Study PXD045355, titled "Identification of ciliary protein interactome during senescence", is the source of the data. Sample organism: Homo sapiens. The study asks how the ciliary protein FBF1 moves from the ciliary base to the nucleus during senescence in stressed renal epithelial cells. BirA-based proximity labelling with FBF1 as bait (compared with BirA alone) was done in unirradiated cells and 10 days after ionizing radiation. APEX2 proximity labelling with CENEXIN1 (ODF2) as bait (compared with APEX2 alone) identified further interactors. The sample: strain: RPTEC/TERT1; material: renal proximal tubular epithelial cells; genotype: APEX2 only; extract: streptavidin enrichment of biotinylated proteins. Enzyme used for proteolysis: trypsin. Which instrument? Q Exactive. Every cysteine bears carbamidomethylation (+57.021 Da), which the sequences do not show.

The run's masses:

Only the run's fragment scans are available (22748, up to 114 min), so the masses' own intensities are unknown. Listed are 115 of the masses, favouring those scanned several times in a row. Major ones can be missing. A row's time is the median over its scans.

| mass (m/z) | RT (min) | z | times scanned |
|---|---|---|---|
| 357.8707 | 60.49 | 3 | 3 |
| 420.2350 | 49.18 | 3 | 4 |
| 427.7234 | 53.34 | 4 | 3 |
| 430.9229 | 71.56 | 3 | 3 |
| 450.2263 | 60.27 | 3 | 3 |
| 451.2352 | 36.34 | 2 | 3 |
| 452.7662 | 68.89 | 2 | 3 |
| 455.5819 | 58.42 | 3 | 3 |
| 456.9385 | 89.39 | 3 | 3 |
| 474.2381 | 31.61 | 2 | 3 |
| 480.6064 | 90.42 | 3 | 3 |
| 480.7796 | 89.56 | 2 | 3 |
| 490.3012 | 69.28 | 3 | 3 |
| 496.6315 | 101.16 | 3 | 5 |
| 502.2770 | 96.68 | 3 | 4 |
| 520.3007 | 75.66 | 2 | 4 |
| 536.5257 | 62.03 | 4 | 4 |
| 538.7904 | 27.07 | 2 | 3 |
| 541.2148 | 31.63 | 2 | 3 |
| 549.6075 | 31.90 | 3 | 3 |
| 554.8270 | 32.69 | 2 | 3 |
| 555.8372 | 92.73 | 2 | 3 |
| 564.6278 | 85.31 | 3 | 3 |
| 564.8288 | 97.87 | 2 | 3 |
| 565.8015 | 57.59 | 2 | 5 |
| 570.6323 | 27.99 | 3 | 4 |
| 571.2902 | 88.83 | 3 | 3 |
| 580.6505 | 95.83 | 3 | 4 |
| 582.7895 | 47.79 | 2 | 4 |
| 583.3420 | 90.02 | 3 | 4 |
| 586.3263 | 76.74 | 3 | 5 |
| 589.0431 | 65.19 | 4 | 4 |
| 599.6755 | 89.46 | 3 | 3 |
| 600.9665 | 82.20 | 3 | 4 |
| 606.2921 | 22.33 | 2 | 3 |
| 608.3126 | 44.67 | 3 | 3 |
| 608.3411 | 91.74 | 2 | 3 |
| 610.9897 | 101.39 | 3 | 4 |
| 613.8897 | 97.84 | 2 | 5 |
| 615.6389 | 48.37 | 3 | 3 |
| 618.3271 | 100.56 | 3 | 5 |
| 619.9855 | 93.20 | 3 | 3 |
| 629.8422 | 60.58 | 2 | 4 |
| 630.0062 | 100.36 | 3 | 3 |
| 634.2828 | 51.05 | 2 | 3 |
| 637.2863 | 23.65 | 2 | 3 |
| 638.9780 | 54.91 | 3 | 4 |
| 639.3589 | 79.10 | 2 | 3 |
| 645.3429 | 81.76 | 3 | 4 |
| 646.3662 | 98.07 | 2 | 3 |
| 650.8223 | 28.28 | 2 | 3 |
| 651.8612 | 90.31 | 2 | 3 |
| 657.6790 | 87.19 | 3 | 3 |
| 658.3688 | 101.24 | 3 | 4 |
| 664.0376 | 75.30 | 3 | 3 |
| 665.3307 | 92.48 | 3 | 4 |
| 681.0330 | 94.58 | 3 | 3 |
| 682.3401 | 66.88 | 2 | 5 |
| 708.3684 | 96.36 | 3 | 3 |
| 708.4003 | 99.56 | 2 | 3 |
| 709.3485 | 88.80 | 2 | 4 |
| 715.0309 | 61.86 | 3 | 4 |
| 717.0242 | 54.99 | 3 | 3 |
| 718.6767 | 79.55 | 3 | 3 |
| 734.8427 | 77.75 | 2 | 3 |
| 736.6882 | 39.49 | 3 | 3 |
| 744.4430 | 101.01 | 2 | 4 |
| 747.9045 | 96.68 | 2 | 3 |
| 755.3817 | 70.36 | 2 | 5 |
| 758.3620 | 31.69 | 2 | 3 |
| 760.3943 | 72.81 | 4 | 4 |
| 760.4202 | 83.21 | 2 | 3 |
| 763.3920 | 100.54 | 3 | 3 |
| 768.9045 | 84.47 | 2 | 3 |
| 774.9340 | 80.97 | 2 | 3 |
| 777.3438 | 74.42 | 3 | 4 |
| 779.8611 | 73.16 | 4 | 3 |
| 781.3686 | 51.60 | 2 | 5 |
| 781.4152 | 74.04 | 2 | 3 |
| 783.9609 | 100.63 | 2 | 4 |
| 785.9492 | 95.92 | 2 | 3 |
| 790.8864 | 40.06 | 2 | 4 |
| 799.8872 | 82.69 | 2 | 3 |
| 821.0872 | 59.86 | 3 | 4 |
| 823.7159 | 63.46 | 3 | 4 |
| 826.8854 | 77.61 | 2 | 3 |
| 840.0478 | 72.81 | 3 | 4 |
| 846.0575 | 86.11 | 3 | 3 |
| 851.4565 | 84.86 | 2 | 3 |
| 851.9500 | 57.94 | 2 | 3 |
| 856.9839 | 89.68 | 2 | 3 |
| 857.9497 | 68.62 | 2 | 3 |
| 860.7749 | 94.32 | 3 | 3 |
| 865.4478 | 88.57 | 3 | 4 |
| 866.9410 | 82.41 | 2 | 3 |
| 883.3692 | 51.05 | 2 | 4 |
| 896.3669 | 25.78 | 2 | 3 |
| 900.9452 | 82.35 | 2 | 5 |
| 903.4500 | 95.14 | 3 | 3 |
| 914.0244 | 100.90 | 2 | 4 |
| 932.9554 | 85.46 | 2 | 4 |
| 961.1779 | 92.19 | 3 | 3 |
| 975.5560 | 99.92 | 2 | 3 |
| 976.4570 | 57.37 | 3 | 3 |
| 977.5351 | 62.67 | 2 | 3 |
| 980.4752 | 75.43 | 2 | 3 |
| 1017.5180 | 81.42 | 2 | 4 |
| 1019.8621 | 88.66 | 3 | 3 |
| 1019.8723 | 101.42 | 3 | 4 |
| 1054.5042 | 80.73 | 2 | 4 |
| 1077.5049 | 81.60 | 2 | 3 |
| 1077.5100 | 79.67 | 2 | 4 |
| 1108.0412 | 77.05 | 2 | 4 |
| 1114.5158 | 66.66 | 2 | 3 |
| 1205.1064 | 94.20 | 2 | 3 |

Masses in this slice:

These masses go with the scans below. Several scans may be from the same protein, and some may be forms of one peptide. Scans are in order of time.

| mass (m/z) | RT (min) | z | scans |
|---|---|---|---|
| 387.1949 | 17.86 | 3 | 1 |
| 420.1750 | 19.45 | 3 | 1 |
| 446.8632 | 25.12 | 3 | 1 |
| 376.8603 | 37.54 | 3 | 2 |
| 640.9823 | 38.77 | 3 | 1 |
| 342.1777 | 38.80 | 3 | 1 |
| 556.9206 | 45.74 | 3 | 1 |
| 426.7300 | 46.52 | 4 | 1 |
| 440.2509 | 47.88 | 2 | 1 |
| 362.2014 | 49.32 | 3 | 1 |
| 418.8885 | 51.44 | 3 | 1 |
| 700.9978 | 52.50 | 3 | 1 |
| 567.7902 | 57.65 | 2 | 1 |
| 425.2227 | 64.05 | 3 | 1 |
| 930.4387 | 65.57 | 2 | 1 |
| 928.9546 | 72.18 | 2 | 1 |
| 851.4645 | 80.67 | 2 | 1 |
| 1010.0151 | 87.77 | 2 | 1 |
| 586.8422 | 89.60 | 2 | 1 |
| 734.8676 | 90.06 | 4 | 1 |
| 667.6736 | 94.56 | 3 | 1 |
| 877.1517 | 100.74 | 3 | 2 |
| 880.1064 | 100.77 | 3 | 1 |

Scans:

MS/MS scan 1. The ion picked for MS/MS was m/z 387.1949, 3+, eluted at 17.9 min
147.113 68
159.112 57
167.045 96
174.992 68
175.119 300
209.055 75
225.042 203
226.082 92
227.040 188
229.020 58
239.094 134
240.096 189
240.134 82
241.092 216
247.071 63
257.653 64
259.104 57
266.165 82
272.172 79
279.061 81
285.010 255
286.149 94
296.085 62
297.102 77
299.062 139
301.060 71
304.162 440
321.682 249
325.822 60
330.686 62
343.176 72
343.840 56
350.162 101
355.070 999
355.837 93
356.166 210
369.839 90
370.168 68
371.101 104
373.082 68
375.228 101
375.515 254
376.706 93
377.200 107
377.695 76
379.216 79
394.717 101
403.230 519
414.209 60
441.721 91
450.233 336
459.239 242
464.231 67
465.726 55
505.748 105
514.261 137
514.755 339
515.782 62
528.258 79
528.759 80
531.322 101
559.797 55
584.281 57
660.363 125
Putative IDs:
1) NQEQEKVER [99%]
Peak assignments: 403.23 y3, 304.16 y2, 514.76 y8-NH3 2+, 450.23 y7-H2O 2+, 175.12 y1, 321.68 y5-H2O 2+, 459.24 y7 2+, 514.26 y8-H2O 2+, 660.36 y5, 531.32 y4, 394.72 y6 2+, 286.15 y2-H2O, 226.08 b2-NH3, 266.17 y4 2+, 370.17 b6-H2O 2+, 257.65 y4-NH3 2+, 330.69 y5 2+

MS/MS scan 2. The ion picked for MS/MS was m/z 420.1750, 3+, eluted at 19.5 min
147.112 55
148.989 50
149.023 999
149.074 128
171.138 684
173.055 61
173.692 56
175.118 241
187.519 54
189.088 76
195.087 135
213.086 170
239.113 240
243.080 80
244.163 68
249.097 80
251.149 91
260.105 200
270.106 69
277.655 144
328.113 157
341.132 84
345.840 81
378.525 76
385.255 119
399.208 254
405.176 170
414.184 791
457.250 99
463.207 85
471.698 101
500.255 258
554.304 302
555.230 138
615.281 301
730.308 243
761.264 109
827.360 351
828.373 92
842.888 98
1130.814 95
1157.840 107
Putative IDs:
1) MQGDPDDTSHR [99%]
Peak assignments: 414.18 y7 2+, 827.36 y7, 615.28 y5, 500.26 y4, 399.21 y3, 730.31 y6, 175.12 y1, 260.11 b2, 405.18 y7-H2O 2+, 213.09 internal DP, 328.11 internal DPD, 555.23 y10-H2O 2+, 471.70 y8 2+, 243.08 b2-NH3, 189.09 internal TS, 270.11 internal GDP, 173.06 internal GD

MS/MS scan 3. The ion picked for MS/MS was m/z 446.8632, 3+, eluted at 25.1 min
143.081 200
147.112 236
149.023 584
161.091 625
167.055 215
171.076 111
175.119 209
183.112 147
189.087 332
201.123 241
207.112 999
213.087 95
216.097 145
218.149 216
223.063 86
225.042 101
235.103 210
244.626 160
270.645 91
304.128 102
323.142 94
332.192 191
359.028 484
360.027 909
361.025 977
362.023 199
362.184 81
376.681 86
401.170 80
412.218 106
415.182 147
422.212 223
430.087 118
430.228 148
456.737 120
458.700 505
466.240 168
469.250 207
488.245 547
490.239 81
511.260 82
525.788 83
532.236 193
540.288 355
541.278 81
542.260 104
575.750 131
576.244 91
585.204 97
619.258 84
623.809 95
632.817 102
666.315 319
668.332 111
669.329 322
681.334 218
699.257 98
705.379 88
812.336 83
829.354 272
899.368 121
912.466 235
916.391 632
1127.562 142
Putative IDs:
1) TSSFSCEAHNAK [99%]
Peak assignments: 916.39 y8, 161.09 a2, 458.70 y8 2+, 540.29 y5, 189.09 b2, 669.33 y6, 829.35 y7, 201.12 y2-NH3, 147.11 y1, 218.15 y2, 469.25 y4, 532.24 y9 2+, 332.19 y3, 415.18 y7 2+, 575.75 y10 2+, 899.37 y8-NH3, 171.08 b2-H2O, 323.14 internal AHN, 270.65 y5 2+, 619.26 y11 2+, 812.34 y7-NH3

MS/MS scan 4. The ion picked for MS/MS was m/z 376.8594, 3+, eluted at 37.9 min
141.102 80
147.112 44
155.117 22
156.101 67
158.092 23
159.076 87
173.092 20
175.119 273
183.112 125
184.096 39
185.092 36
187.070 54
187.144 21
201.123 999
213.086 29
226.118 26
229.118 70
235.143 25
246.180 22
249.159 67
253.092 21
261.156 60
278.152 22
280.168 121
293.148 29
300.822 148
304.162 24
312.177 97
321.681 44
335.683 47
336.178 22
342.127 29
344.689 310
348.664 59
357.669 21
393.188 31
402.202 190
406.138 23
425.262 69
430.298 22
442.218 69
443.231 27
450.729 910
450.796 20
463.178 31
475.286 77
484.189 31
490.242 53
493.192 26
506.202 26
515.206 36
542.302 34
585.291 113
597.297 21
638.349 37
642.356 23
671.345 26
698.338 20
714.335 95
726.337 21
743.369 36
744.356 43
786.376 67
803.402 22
Putative IDs:
1) DLPDEVRER [99%]
Peak assignments: 201.12 a2, 450.73 y7 2+, 344.69 y5 2+, 175.12 y1, 402.20 y6 2+, 300.82 y7 3+, 280.17 y4 2+, 229.12 b2, 442.22 y7-NH3 2+, 786.38 y6-NH3, 335.68 y5-H2O 2+, 185.09 internal PD-CO, 542.30 y4-NH3, 213.09 internal PD, 342.13 internal PDE, 443.23 y3-NH3, 671.35 y5-NH3, 304.16 y2, 158.09 y1-NH3, 336.18 y5-NH3 2+, 803.40 y6, 726.34 internal PDEVRE, 597.30 internal PDEVR

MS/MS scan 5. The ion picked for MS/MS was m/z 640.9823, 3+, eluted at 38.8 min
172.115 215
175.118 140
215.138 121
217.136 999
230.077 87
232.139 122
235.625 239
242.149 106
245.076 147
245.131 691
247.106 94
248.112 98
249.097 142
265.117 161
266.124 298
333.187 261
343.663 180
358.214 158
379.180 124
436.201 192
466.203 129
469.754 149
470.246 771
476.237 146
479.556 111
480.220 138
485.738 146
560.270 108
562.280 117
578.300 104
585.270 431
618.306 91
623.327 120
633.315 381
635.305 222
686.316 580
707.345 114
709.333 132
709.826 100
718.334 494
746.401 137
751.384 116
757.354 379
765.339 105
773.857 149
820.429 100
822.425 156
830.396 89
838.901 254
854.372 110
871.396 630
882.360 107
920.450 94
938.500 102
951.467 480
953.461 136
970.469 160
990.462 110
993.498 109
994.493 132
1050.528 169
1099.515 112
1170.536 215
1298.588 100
Putative IDs:
1) MLLQHQAEVNATDHTGR [99%]
Peak assignments: 217.14 a2, 470.25 y4, 245.13 b2, 871.40 y8, 686.32 y6, 718.33 y13 2+, 951.47 b8, 585.27 y5, 757.35 y7, 266.12 internal QH, 333.19 y3, 838.90 y15 2+, 235.63 y4 2+, 635.31 parent-NH3 3+, 1170.54 y11, 436.20 y8 2+, 343.66 y6 2+, 1050.53 b9, 970.47 y9, 358.21 b3, 822.43 b7, 773.86 y14-NH3 2+, 485.74 y9 2+, 476.24 b8 2+, 175.12 y1, 709.33 y13-H2O 2+, 466.20 internal HQAE, 379.18 y7 2+, 232.14 y2, 623.33 b5, 751.38 b6, 1099.52 y10, 854.37 y8-NH3, 242.15 internal LQ, 1298.59 y12, 709.83 y13-NH3 2+, 618.31 b11 2+, 830.40 y15-NH3 2+

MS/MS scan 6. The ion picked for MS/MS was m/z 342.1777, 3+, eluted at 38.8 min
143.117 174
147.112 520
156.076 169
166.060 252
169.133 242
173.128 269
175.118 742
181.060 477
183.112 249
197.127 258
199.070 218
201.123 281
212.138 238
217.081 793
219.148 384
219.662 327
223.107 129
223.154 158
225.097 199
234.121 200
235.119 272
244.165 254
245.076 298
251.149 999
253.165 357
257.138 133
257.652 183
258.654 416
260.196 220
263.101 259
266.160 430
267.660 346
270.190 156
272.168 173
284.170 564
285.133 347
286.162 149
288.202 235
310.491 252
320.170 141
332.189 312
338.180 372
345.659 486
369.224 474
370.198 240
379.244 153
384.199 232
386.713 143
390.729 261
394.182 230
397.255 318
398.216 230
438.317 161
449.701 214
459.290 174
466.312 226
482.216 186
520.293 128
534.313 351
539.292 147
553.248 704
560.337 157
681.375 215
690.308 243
Putative IDs:
1) DEVFHIHK [99%]
Peak assignments: 217.08 a2, 284.17 y2, 147.11 y1, 266.16 y2-H2O, 534.31 y4, 267.66 y4 2+, 397.26 y3, 245.08 b2, 390.73 y6 2+, 681.38 y5, 379.24 y3-H2O

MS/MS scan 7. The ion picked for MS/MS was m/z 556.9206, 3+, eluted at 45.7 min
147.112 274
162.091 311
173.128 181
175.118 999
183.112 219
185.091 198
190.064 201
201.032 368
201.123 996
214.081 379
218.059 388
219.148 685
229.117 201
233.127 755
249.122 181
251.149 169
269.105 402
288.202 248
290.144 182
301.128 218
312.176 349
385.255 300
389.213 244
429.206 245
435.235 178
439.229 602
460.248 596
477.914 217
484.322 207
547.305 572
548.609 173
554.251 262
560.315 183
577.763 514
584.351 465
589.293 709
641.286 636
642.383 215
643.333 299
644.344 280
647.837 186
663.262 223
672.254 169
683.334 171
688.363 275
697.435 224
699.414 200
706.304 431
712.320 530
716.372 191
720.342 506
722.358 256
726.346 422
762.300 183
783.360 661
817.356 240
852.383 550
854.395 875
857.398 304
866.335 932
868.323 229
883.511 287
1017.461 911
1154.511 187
Putative IDs:
1) GCSPLHYAAASDTYR [99%]
Peak assignments: 175.12 y1, 1017.46 y9, 854.40 y8, 783.36 y7, 641.29 y5, 439.23 y3, 712.32 y6, 577.76 y10 2+, 726.35 y13 2+, 218.06 b2, 554.25 y4, 190.06 a2, 1154.51 y10, 435.24 internal SPLH

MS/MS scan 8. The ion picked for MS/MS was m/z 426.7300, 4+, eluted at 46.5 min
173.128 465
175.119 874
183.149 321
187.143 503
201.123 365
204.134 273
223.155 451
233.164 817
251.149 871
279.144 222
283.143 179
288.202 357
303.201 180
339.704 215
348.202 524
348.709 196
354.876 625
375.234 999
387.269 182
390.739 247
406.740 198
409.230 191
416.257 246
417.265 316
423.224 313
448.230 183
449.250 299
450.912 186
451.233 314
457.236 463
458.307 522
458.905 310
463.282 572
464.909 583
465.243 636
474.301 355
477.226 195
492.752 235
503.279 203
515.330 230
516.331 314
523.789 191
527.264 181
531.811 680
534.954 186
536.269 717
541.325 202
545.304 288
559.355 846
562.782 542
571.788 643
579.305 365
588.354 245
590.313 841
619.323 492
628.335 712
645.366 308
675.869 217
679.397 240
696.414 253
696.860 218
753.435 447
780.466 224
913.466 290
Putative IDs:
1) TPIHLASACGHTAVLR [99%]
Peak assignments: 175.12 y1, 559.36 y5, 536.27 y10 2+, 628.34 y12 2+, 571.79 y11 2+, 465.24 y13 3+ M+1, 464.91 y13 3+, 562.78 y11-H2O 2+, 348.20 internal PIH, 458.31 y4, 619.32 y12-H2O 2+, 457.24 y8 2+, 753.44 y7, 288.20 y2, 449.25 b4, 913.47 y8, 696.41 y6, 492.75 y9 2+, 696.86 y13 2+, 339.70 y6-H2O 2+, 348.71 y6 2+, 534.95 y15 3+, 448.23 y8-H2O 2+, 387.27 y3, 527.26 y10-H2O 2+

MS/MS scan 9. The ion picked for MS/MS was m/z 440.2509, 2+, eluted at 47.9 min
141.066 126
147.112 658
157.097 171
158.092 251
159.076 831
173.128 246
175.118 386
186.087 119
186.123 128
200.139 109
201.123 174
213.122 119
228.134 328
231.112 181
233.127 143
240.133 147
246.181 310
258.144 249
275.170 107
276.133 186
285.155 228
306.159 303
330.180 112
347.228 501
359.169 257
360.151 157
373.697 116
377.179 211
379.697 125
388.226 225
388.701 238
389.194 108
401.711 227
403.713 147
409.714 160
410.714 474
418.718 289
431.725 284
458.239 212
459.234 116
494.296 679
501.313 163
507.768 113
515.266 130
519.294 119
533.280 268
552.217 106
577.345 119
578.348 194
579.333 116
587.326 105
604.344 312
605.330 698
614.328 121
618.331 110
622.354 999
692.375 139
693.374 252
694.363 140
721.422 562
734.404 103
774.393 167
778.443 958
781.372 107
Putative IDs:
1) TGVQFTVK [99%]
Peak assignments: 622.35 y5, 778.44 y7, 159.08 b2, 605.33 y5-NH3, 494.30 y4, 147.11 y1, 721.42 y6, 347.23 y3, 228.13 internal VQ, 604.34 y5-H2O, 246.18 y2, 359.17 internal QFT-H2O, 258.14 b3, 173.13 internal TV-CO, 285.16 internal GVQ, 377.18 internal QFT, 276.13 internal QF, 201.12 internal TV, 157.10 internal GV, 240.13 b3-H2O, 141.07 b2-H2O, 200.14 internal VQ-CO

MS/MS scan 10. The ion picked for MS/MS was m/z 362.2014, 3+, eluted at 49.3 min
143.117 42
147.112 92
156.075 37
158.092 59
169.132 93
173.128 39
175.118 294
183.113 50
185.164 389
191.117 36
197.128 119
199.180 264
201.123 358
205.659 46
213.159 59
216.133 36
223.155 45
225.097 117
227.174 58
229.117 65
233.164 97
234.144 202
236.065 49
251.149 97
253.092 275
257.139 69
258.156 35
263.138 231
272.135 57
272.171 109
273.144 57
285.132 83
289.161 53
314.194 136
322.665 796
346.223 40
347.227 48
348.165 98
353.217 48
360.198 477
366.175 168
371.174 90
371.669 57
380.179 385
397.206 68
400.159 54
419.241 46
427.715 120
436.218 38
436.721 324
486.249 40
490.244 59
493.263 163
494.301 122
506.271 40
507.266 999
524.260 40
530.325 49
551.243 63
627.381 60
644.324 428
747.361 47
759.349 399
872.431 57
Putative IDs:
1) VLLDHFANR [99%]
Peak assignments: 507.27 y4, 322.67 y5 2+, 360.20 y3, 644.32 y5, 759.35 y6, 185.16 a2, 380.18 y6 2+, 201.12 internal LD-CO, 436.72 y7 2+, 175.12 y1, 253.09 internal DH, 199.18 internal LL-CO, 366.18 internal LDH, 493.26 y8 2+, 427.72 y7-H2O 2+, 225.10 internal DH-CO, 371.17 y6-H2O 2+, 285.13 internal HF, 257.14 internal HF-CO, 229.12 internal LD, 158.09 y1-NH3, 213.16 b2, 227.17 internal LL, 272.14 y2-NH3, 872.43 y7, 371.67 y6-NH3 2+, 400.16 internal DHF, 289.16 y2

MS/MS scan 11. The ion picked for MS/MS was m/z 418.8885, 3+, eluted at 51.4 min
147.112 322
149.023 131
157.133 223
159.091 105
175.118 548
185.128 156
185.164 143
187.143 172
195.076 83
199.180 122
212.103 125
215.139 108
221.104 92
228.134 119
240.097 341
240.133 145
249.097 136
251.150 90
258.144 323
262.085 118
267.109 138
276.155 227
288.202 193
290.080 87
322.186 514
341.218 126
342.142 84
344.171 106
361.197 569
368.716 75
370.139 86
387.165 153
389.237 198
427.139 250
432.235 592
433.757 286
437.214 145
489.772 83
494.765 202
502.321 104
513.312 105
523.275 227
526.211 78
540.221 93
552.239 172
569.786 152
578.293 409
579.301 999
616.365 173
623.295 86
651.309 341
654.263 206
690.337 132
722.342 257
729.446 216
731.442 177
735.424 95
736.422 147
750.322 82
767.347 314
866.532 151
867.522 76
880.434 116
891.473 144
Putative IDs:
1) VCEHLNLLEK [99%]
Peak assignments: 578.29 y9 2+, 258.14 y2-H2O, 147.11 y1, 433.76 y7 2+, 427.14 internal CEH, 276.16 y2, 729.45 y6, 389.24 y3, 616.37 y5, 341.22 internal LNL, 502.32 y4, 540.22 internal CEHL, 526.21 b4

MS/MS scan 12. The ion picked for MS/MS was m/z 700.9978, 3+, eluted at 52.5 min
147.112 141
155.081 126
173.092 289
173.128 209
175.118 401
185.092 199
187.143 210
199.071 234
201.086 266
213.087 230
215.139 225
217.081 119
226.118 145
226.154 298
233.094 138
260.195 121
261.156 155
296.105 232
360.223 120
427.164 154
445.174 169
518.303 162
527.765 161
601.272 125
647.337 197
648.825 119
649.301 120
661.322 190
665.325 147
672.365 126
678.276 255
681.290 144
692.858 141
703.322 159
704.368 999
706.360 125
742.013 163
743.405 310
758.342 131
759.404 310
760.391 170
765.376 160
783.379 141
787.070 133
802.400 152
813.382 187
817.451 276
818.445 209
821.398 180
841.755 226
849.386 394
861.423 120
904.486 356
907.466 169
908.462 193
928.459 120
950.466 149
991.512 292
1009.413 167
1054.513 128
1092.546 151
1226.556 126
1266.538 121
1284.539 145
Putative IDs:
1) ERWETFCTSSLGETNKR [99%]
Peak assignments: 704.37 y6, 175.12 y1, 849.39 b6, 904.49 y8, 991.51 y9, 817.45 y7, 647.34 y5, 821.40 a6, 1009.41 b7, 518.30 y4, 1284.54 b10, 601.27 b4

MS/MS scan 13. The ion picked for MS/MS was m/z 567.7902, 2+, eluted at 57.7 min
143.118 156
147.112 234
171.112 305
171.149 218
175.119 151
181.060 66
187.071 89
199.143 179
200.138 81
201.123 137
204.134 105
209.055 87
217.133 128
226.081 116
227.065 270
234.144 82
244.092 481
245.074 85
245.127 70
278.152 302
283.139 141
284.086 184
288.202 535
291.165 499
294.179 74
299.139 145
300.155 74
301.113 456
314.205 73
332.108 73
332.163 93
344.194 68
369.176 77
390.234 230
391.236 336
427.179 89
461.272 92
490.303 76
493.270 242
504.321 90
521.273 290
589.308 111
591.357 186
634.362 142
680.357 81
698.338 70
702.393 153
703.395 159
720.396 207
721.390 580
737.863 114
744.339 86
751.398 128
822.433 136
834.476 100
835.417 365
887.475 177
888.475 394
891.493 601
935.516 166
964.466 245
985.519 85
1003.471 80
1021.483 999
Putative IDs:
1) LGEDESLLMK [99%]
Peak assignments: 1021.48 y9, 835.42 y7, 391.24 y3, 171.11 b2, 278.15 y2, 964.47 y8, 147.11 y1, 720.40 y6, 591.36 y5, 143.12 a2, 504.32 y4, 744.34 b7, 1003.47 y9-H2O, 300.16 b3, 314.21 internal SLL, 332.11 internal DES

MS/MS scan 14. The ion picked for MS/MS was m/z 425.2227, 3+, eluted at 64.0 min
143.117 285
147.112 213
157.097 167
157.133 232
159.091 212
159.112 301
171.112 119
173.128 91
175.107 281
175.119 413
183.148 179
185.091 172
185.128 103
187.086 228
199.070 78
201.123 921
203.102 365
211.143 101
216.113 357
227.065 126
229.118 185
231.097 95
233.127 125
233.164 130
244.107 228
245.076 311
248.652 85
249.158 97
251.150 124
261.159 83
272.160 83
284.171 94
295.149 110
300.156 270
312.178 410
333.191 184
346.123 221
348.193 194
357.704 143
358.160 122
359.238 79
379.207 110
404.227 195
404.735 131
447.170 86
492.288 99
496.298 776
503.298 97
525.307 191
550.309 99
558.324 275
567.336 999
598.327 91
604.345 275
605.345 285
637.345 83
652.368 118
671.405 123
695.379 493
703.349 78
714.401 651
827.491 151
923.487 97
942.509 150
Putative IDs:
1) TTEDLFAAIHR [99%]
Peak assignments: 567.34 y5, 496.30 y4, 714.40 y6, 175.12 y1, 312.18 y2, 203.10 b2, 175.11 a2, 346.12 internal TED, 185.09 b2-H2O, 827.49 y7, 942.51 y8, 357.70 y6 2+, 358.16 internal EDL, 295.15 y2-NH3, 550.31 y5-NH3, 284.17 y5 2+, 447.17 b4, 248.65 y4 2+

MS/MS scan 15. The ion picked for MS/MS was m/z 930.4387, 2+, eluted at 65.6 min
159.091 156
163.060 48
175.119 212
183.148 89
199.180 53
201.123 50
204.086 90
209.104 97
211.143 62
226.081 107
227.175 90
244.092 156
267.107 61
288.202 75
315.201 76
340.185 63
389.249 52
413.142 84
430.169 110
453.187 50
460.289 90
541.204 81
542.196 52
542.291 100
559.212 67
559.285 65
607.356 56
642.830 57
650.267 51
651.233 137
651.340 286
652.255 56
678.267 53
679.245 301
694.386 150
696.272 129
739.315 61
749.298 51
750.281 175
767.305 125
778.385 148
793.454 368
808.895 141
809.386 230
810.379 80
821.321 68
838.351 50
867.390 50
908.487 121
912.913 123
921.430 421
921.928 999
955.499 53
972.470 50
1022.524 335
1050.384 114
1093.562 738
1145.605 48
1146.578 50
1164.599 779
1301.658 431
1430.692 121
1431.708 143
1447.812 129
Putative IDs:
1) QDWEHAANDVSFATIR [99%]
Peak assignments: 921.93 parent-NH3 2+, 1164.60 y11, 1093.56 y10, 1301.66 y12, 921.43 parent-H2O 2+, 793.45 y7, 1022.52 y9, 679.25 b5-NH3, 651.34 y12 2+, 175.12 y1, 750.28 b6-NH3, 159.09 W immonium, 244.09 b2, 694.39 y6, 808.90 y14 2+, 696.27 b5, 767.31 b6, 1430.69 y13, 908.49 y8, 1050.38 b9-NH3, 430.17 b3, 226.08 b2-H2O, 209.10 internal HA, 460.29 y4, 413.14 b3-NH3, 541.20 b4-H2O, 288.20 y2, 821.32 b7-NH3, 559.21 b4, 739.32 a6, 267.11 internal EH, 607.36 y5, 678.27 b5-H2O, 389.25 y3, 749.30 b6-H2O, 838.35 b7, 453.19 internal WEH, 1146.58 y11-H2O

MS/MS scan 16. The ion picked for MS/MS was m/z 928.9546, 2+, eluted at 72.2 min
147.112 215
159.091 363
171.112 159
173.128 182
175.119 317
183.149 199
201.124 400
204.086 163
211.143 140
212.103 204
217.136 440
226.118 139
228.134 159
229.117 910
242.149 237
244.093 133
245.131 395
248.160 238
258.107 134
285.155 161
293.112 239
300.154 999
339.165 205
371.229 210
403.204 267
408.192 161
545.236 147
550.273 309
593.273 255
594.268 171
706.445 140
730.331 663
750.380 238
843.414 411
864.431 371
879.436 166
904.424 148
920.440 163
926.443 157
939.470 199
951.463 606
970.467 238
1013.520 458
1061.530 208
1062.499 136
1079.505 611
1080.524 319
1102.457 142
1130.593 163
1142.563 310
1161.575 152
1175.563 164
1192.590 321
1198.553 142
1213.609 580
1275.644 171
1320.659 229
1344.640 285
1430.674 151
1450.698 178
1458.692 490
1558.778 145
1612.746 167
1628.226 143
Putative IDs:
1) MLYEQLQSNSLFNNR [99%]
Peak assignments: 1079.51 y9, 951.46 y8, 217.14 a2, 245.13 b2, 864.43 y7, 1192.59 y10, 175.12 y1, 550.27 y4, 403.20 y3, 750.38 y6, 1320.66 y11, 1061.53 y9-H2O, 1612.75 y13, 1175.56 y10-NH3, 920.44 parent-NH3 2+, 408.19 b3, 1062.50 y9-NH3
Probably mixed in: VEAVNMAEGIIHDTETK (2+), giving 147.11 y1, 229.12 b2, 248.16 y2, 300.15 b3, 593.27 y5, 730.33 y6, 843.41 y7, 1013.52 y9, 1142.56 y10, 1344.64 y12, 1458.69 y13

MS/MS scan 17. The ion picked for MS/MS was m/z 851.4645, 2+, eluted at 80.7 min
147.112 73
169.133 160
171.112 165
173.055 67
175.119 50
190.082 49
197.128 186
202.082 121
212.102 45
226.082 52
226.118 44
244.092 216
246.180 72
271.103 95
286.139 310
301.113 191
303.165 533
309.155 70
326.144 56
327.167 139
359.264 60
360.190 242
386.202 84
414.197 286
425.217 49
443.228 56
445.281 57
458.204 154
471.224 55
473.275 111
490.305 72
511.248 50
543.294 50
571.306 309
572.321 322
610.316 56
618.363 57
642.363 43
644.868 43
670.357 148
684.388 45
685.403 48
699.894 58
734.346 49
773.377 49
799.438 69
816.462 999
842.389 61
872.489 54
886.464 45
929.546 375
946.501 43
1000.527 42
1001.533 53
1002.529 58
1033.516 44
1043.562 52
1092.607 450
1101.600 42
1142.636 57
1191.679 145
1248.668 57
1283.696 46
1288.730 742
Putative IDs:
1) LGDQPVYLPTQMLVK [99%]
Peak assignments: 816.46 y7, 1288.73 y11, 1092.61 y9, 929.55 y8, 286.14 b3, 414.20 b4, 360.19 internal PVY, 244.09 internal DQ, 301.11 internal GDQ, 197.13 internal PV, 171.11 b2, 169.13 internal PV-CO, 458.20 internal PTQM, 670.36 internal PTQMLV, 1191.68 y10, 327.17 internal PTQ, 473.28 y4-NH3, 386.20 a4, 147.11 y1, 246.18 y2, 490.31 y4, 309.16 internal PTQ-H2O, 799.44 y7-NH3, 173.06 internal GD, 359.26 y3, 699.89 y12-H2O 2+, 618.36 y5, 610.32 b6, 511.25 b5, 773.38 b7, 886.46 b8, 226.12 internal QP, 644.87 y11 2+

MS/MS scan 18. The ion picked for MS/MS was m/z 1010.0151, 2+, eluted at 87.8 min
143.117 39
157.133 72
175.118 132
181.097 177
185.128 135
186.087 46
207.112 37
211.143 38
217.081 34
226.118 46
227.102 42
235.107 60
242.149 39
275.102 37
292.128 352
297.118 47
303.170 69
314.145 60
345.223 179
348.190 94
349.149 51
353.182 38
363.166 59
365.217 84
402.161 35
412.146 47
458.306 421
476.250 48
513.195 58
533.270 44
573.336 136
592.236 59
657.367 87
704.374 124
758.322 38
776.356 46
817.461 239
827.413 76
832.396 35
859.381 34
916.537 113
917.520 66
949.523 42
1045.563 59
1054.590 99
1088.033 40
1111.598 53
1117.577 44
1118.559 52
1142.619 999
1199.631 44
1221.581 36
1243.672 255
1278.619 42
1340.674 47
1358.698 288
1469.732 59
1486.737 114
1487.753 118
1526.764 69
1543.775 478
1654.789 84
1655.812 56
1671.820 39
Putative IDs:
1) LAYQGQDTPEVLMDIGLR [99%]
Peak assignments: 1142.62 y10, 1543.78 y14, 458.31 y4, 292.13 internal YQ, 1358.70 y12, 1243.67 y11, 817.46 y7, 345.22 y3, 573.34 y5, 185.13 b2, 175.12 y1, 704.37 y6, 1487.75 y13 M+1, 1486.74 y13, 348.19 b3, 1654.79 y15-NH3, 827.41 y15-H2O 2+, 157.13 a2, 1526.76 y14-NH3, 314.15 internal QGQ, 235.11 internal AY, 1469.73 y13-NH3, 1045.56 y9, 363.17 internal AYQ, 349.15 internal YQG, 476.25 b4, 1340.67 y12-H2O, 186.09 internal QG, 776.36 b7, 533.27 b5, 227.10 internal PE, 1671.82 y15, 207.11 internal AY-CO, 402.16 internal GQDT, 217.08 internal DT

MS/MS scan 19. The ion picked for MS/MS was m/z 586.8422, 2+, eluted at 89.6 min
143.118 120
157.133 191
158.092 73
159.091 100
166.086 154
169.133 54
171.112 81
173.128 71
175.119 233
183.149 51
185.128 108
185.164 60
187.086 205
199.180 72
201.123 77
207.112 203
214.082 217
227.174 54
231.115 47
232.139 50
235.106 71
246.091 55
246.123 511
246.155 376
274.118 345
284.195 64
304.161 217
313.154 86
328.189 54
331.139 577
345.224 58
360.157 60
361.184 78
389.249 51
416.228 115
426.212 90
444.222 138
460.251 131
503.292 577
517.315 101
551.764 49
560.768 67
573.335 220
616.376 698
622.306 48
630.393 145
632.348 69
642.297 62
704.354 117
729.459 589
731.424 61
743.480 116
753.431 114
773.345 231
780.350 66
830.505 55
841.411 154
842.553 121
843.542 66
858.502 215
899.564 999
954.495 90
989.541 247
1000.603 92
Putative IDs:
1) SWGLILGTLGR [99%]
Peak assignments: 899.56 y9, 616.38 y6, 729.46 y7, 331.14 b3, 503.29 y5, 246.12 a2, 274.12 b2, 175.12 y1, 444.22 b4, 143.12 internal GL-CO, 416.23 a4, 159.09 W immonium, 426.21 b4-H2O, 171.11 internal GL, 158.09 y1-NH3, 199.18 internal LI-CO, 284.20 internal GLI, 345.22 y3, 227.17 internal LI, 232.14 y2

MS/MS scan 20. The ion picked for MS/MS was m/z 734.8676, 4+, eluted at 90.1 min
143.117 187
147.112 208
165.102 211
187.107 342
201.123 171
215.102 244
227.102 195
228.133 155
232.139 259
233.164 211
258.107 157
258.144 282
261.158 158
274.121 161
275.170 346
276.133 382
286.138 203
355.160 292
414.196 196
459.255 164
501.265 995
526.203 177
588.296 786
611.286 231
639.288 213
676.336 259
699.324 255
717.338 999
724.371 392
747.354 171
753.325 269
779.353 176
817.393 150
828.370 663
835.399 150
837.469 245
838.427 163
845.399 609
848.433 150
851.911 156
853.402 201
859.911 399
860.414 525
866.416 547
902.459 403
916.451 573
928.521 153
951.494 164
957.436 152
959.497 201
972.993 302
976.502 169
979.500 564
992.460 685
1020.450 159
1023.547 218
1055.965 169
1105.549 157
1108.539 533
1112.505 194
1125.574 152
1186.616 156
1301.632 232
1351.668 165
Putative IDs:
1) VCEHLNLLEKDYFGLLFQESPEQK [99%]
Peak assignments: 717.34 y6, 501.27 y4, 588.30 y5, 992.46 y8, 828.37 y7-NH3, 845.40 y7, 916.45 b15 2+, 979.50 b8, 866.42 b7, 1108.54 b9, 860.41 b14 2+ M+1, 859.91 b14 2+, 276.13 internal FQ, 275.17 y2, 972.99 b16 2+, 355.16 internal PEQ, 258.14 y2-NH3, 753.33 b6, 676.34 b11 2+, 699.32 y6-H2O, 639.29 b5, 233.16 internal LF-CO, 147.11 y1, 286.14 y5-NH3 2+, 414.20 y7-H2O 2+, 227.10 internal PE, 526.20 b4, 1351.67 b11, 261.16 internal LF, 1105.55 y9, 258.11 internal QE, 228.13 internal LN

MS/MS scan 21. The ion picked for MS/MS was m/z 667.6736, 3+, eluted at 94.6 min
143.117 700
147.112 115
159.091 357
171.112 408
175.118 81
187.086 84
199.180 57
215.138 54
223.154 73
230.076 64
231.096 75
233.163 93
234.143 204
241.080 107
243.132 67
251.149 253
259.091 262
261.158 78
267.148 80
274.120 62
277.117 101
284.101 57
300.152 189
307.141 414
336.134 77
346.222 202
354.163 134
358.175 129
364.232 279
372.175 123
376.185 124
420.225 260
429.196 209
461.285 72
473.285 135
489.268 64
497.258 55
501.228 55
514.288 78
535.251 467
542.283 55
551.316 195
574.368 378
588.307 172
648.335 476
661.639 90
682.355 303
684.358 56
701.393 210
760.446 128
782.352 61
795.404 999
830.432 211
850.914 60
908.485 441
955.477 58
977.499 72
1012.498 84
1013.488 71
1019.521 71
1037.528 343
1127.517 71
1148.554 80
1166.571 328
Putative IDs:
1) HLLPLWNDGCIMGFISK [99%]
Peak assignments: 574.37 b5, 159.09 W immonium, 682.36 y6, 364.23 b3, 251.15 b2, 234.14 y2, 346.22 b3-H2O, 551.32 y5, 760.45 b6, 147.11 y1, 1012.50 y9, 336.13 internal MGF, 223.15 a2, 461.29 b4, 1127.52 y10, 955.48 y8

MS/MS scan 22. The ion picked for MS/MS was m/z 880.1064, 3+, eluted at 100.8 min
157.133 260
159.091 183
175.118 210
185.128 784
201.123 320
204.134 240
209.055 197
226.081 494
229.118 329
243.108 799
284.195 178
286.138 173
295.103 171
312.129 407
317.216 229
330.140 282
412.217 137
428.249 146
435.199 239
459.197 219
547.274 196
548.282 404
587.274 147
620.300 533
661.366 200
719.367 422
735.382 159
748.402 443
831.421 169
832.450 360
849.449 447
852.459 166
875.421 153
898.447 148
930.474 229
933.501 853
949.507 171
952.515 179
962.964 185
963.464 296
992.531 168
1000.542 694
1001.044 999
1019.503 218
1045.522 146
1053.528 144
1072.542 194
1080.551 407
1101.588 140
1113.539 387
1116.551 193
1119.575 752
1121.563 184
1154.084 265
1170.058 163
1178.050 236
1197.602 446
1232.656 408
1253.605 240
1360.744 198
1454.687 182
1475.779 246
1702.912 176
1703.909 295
Putative IDs:
1) LAVEGMLEDLINSHADVNAVDDLGK [99%]
Peak assignments: 185.13 b2, 1113.54 y21 2+, 963.46 y18 2+ M+1, 157.13 a2, 204.13 y2, 1253.61 y12, 1178.05 y22 2+, 317.22 y3, 930.47 y9, 1019.50 y19 2+, 547.27 y5, 1116.55 y11, 962.96 y18 2+, 1454.69 y14, 284.20 b3, 286.14 internal VEG, 831.42 y8, 898.45 y17 2+, 1045.52 y10, 428.25 internal LINS, 1053.53 b10-H2O

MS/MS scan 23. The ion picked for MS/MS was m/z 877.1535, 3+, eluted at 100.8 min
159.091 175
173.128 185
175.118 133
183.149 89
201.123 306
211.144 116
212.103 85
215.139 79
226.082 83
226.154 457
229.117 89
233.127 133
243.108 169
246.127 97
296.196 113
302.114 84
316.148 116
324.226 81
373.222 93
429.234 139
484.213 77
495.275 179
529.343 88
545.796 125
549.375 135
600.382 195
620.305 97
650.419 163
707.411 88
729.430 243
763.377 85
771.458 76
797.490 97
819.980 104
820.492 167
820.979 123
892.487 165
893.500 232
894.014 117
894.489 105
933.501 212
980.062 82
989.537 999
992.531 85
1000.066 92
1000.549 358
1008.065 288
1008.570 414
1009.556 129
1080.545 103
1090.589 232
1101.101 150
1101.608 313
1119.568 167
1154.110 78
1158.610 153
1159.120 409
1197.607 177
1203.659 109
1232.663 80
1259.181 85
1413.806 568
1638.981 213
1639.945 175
Putative IDs:
1) LSIDWGTAFPKPLLTPYEAAVALR [99%]
Peak assignments: 989.54 y9, 1413.81 y13, 226.15 internal PK, 1008.57 y19 2+ M+1, 1159.12 y21 2+ M+1, 1101.61 y20 2+ M+1, 201.12 b2, 1008.07 y19 2+, 729.43 y7, 1090.59 y10, 600.38 y6, 173.13 a2, 495.28 y9 2+, 159.09 W immonium, 892.49 y8, 650.42 internal PKPLLT, 1158.61 y21 2+, 1101.10 y20 2+, 429.23 b4, 549.38 internal PKPLL, 175.12 y1, 545.80 y10 2+, 211.14 internal PL, 316.15 internal SID, 296.20 b3-H2O, 1203.66 y11, 819.98 y15 2+, 373.22 internal FPK, 183.15 internal PL-CO, 229.12 internal ID, 529.34 y5, 707.41 y13 2+, 302.11 internal DW, 324.23 internal PLL, 215.14 internal LT, 771.46 y14 2+

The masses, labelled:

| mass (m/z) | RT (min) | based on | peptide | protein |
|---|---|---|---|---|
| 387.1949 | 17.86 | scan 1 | NQEQEKVER | EIF3C (or a close relative) |
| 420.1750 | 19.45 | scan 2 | MQGDPDDTSHR | ZNF598 |
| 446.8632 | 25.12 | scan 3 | TSSFSCEAHNAK | AXL |
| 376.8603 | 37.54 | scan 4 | DLPDEVRER | PPP6R3 |
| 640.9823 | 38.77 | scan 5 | MLLQHQAEVNATDHTGR | ANKRD52 |
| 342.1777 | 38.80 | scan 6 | DEVFHIHK | NCKAP1 |
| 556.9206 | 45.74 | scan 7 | GCSPLHYAAASDTYR | ANKRD52 |
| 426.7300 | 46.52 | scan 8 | TPIHLASACGHTAVLR | ANKRD52 |
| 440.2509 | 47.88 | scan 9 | TGVQFTVK | STAT1 |
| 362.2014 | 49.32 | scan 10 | VLLDHFANR | NOTCH1 |
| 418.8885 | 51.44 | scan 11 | VCEHLNLLEK | EPB41L2 (or a close relative) |
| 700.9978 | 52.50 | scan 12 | ERWETFCTSSLGETNKR | PPP6R3 |
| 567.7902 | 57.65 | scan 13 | LGEDESLLMK | PPP6R3 |
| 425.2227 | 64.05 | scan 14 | TTEDLFAAIHR | NHSL1 |
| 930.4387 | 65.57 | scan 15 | QDWEHAANDVSFATIR | STAT1 |
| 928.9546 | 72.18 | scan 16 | MLYEQLQSNSLFNNR | DHX57 |
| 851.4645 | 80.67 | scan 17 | LGDQPVYLPTQMLVK | AXL |
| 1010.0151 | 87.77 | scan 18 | LAYQGQDTPEVLMDIGLR | AXL |
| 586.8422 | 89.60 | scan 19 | SWGLILGTLGR | DPH1 |
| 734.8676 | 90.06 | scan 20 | VCEHLNLLEKDYFGLLFQESPEQK | EPB41L2 |
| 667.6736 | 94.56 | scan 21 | HLLPLWNDGCIMGFISK | STAT1 |
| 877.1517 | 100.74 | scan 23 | LSIDWGTAFPKPLLTPYEAAVALR | DPH1 |
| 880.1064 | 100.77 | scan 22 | LAVEGMLEDLINSHADVNAVDDLGK | NOTCH1 |

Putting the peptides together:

- Scans 3, 17 and 18: 3 peptides of Tyrosine-protein kinase receptor UFO (AXL, P30530). These scans cover residues 200-211, 369-386 and 637-651 of its 894 residues.
- Scans 4, 12 and 13: 3 peptides of Serine/threonine-protein phosphatase 6 regulatory subunit 3 (PPP6R3, Q5H9R7). These scans cover residues 96-105 and 487-510 of its 873 residues.
- Scans 5, 7 and 8: 3 peptides of Serine/threonine-protein phosphatase 6 regulatory ankyrin repeat subunit C (ANKRD52, Q8NB46). These scans cover residues 489-503, 756-771 and 876-892 of its 1076 residues.
- Scans 9, 15 and 21: 3 peptides of Signal transducer and activator of transcription 1-alpha/beta (STAT1, P42224). These scans cover residues 41-56, 337-344 and 568-584 of its 750 residues.
- Scans 10 and 22: 2 peptides of Neurogenic locus notch homolog protein 1 (NOTCH1, P46531). These scans cover residues 2005-2029 and 2079-2087 of its 2555 residues.
- Scans 11 and 20: 2 peptides of Band 4.1-like protein 2 (EPB41L2, O43491). These scans cover residues 247-270 of its 1005 residues. 1 of the peptides could also come from a close relative.
- Scans 19 and 23: 2 peptides of 2-(3-amino-3-carboxypropyl)histidine synthase subunit 1 (DPH1, Q9BZG8). These scans cover residues 284-294 and 345-368 of its 438 residues.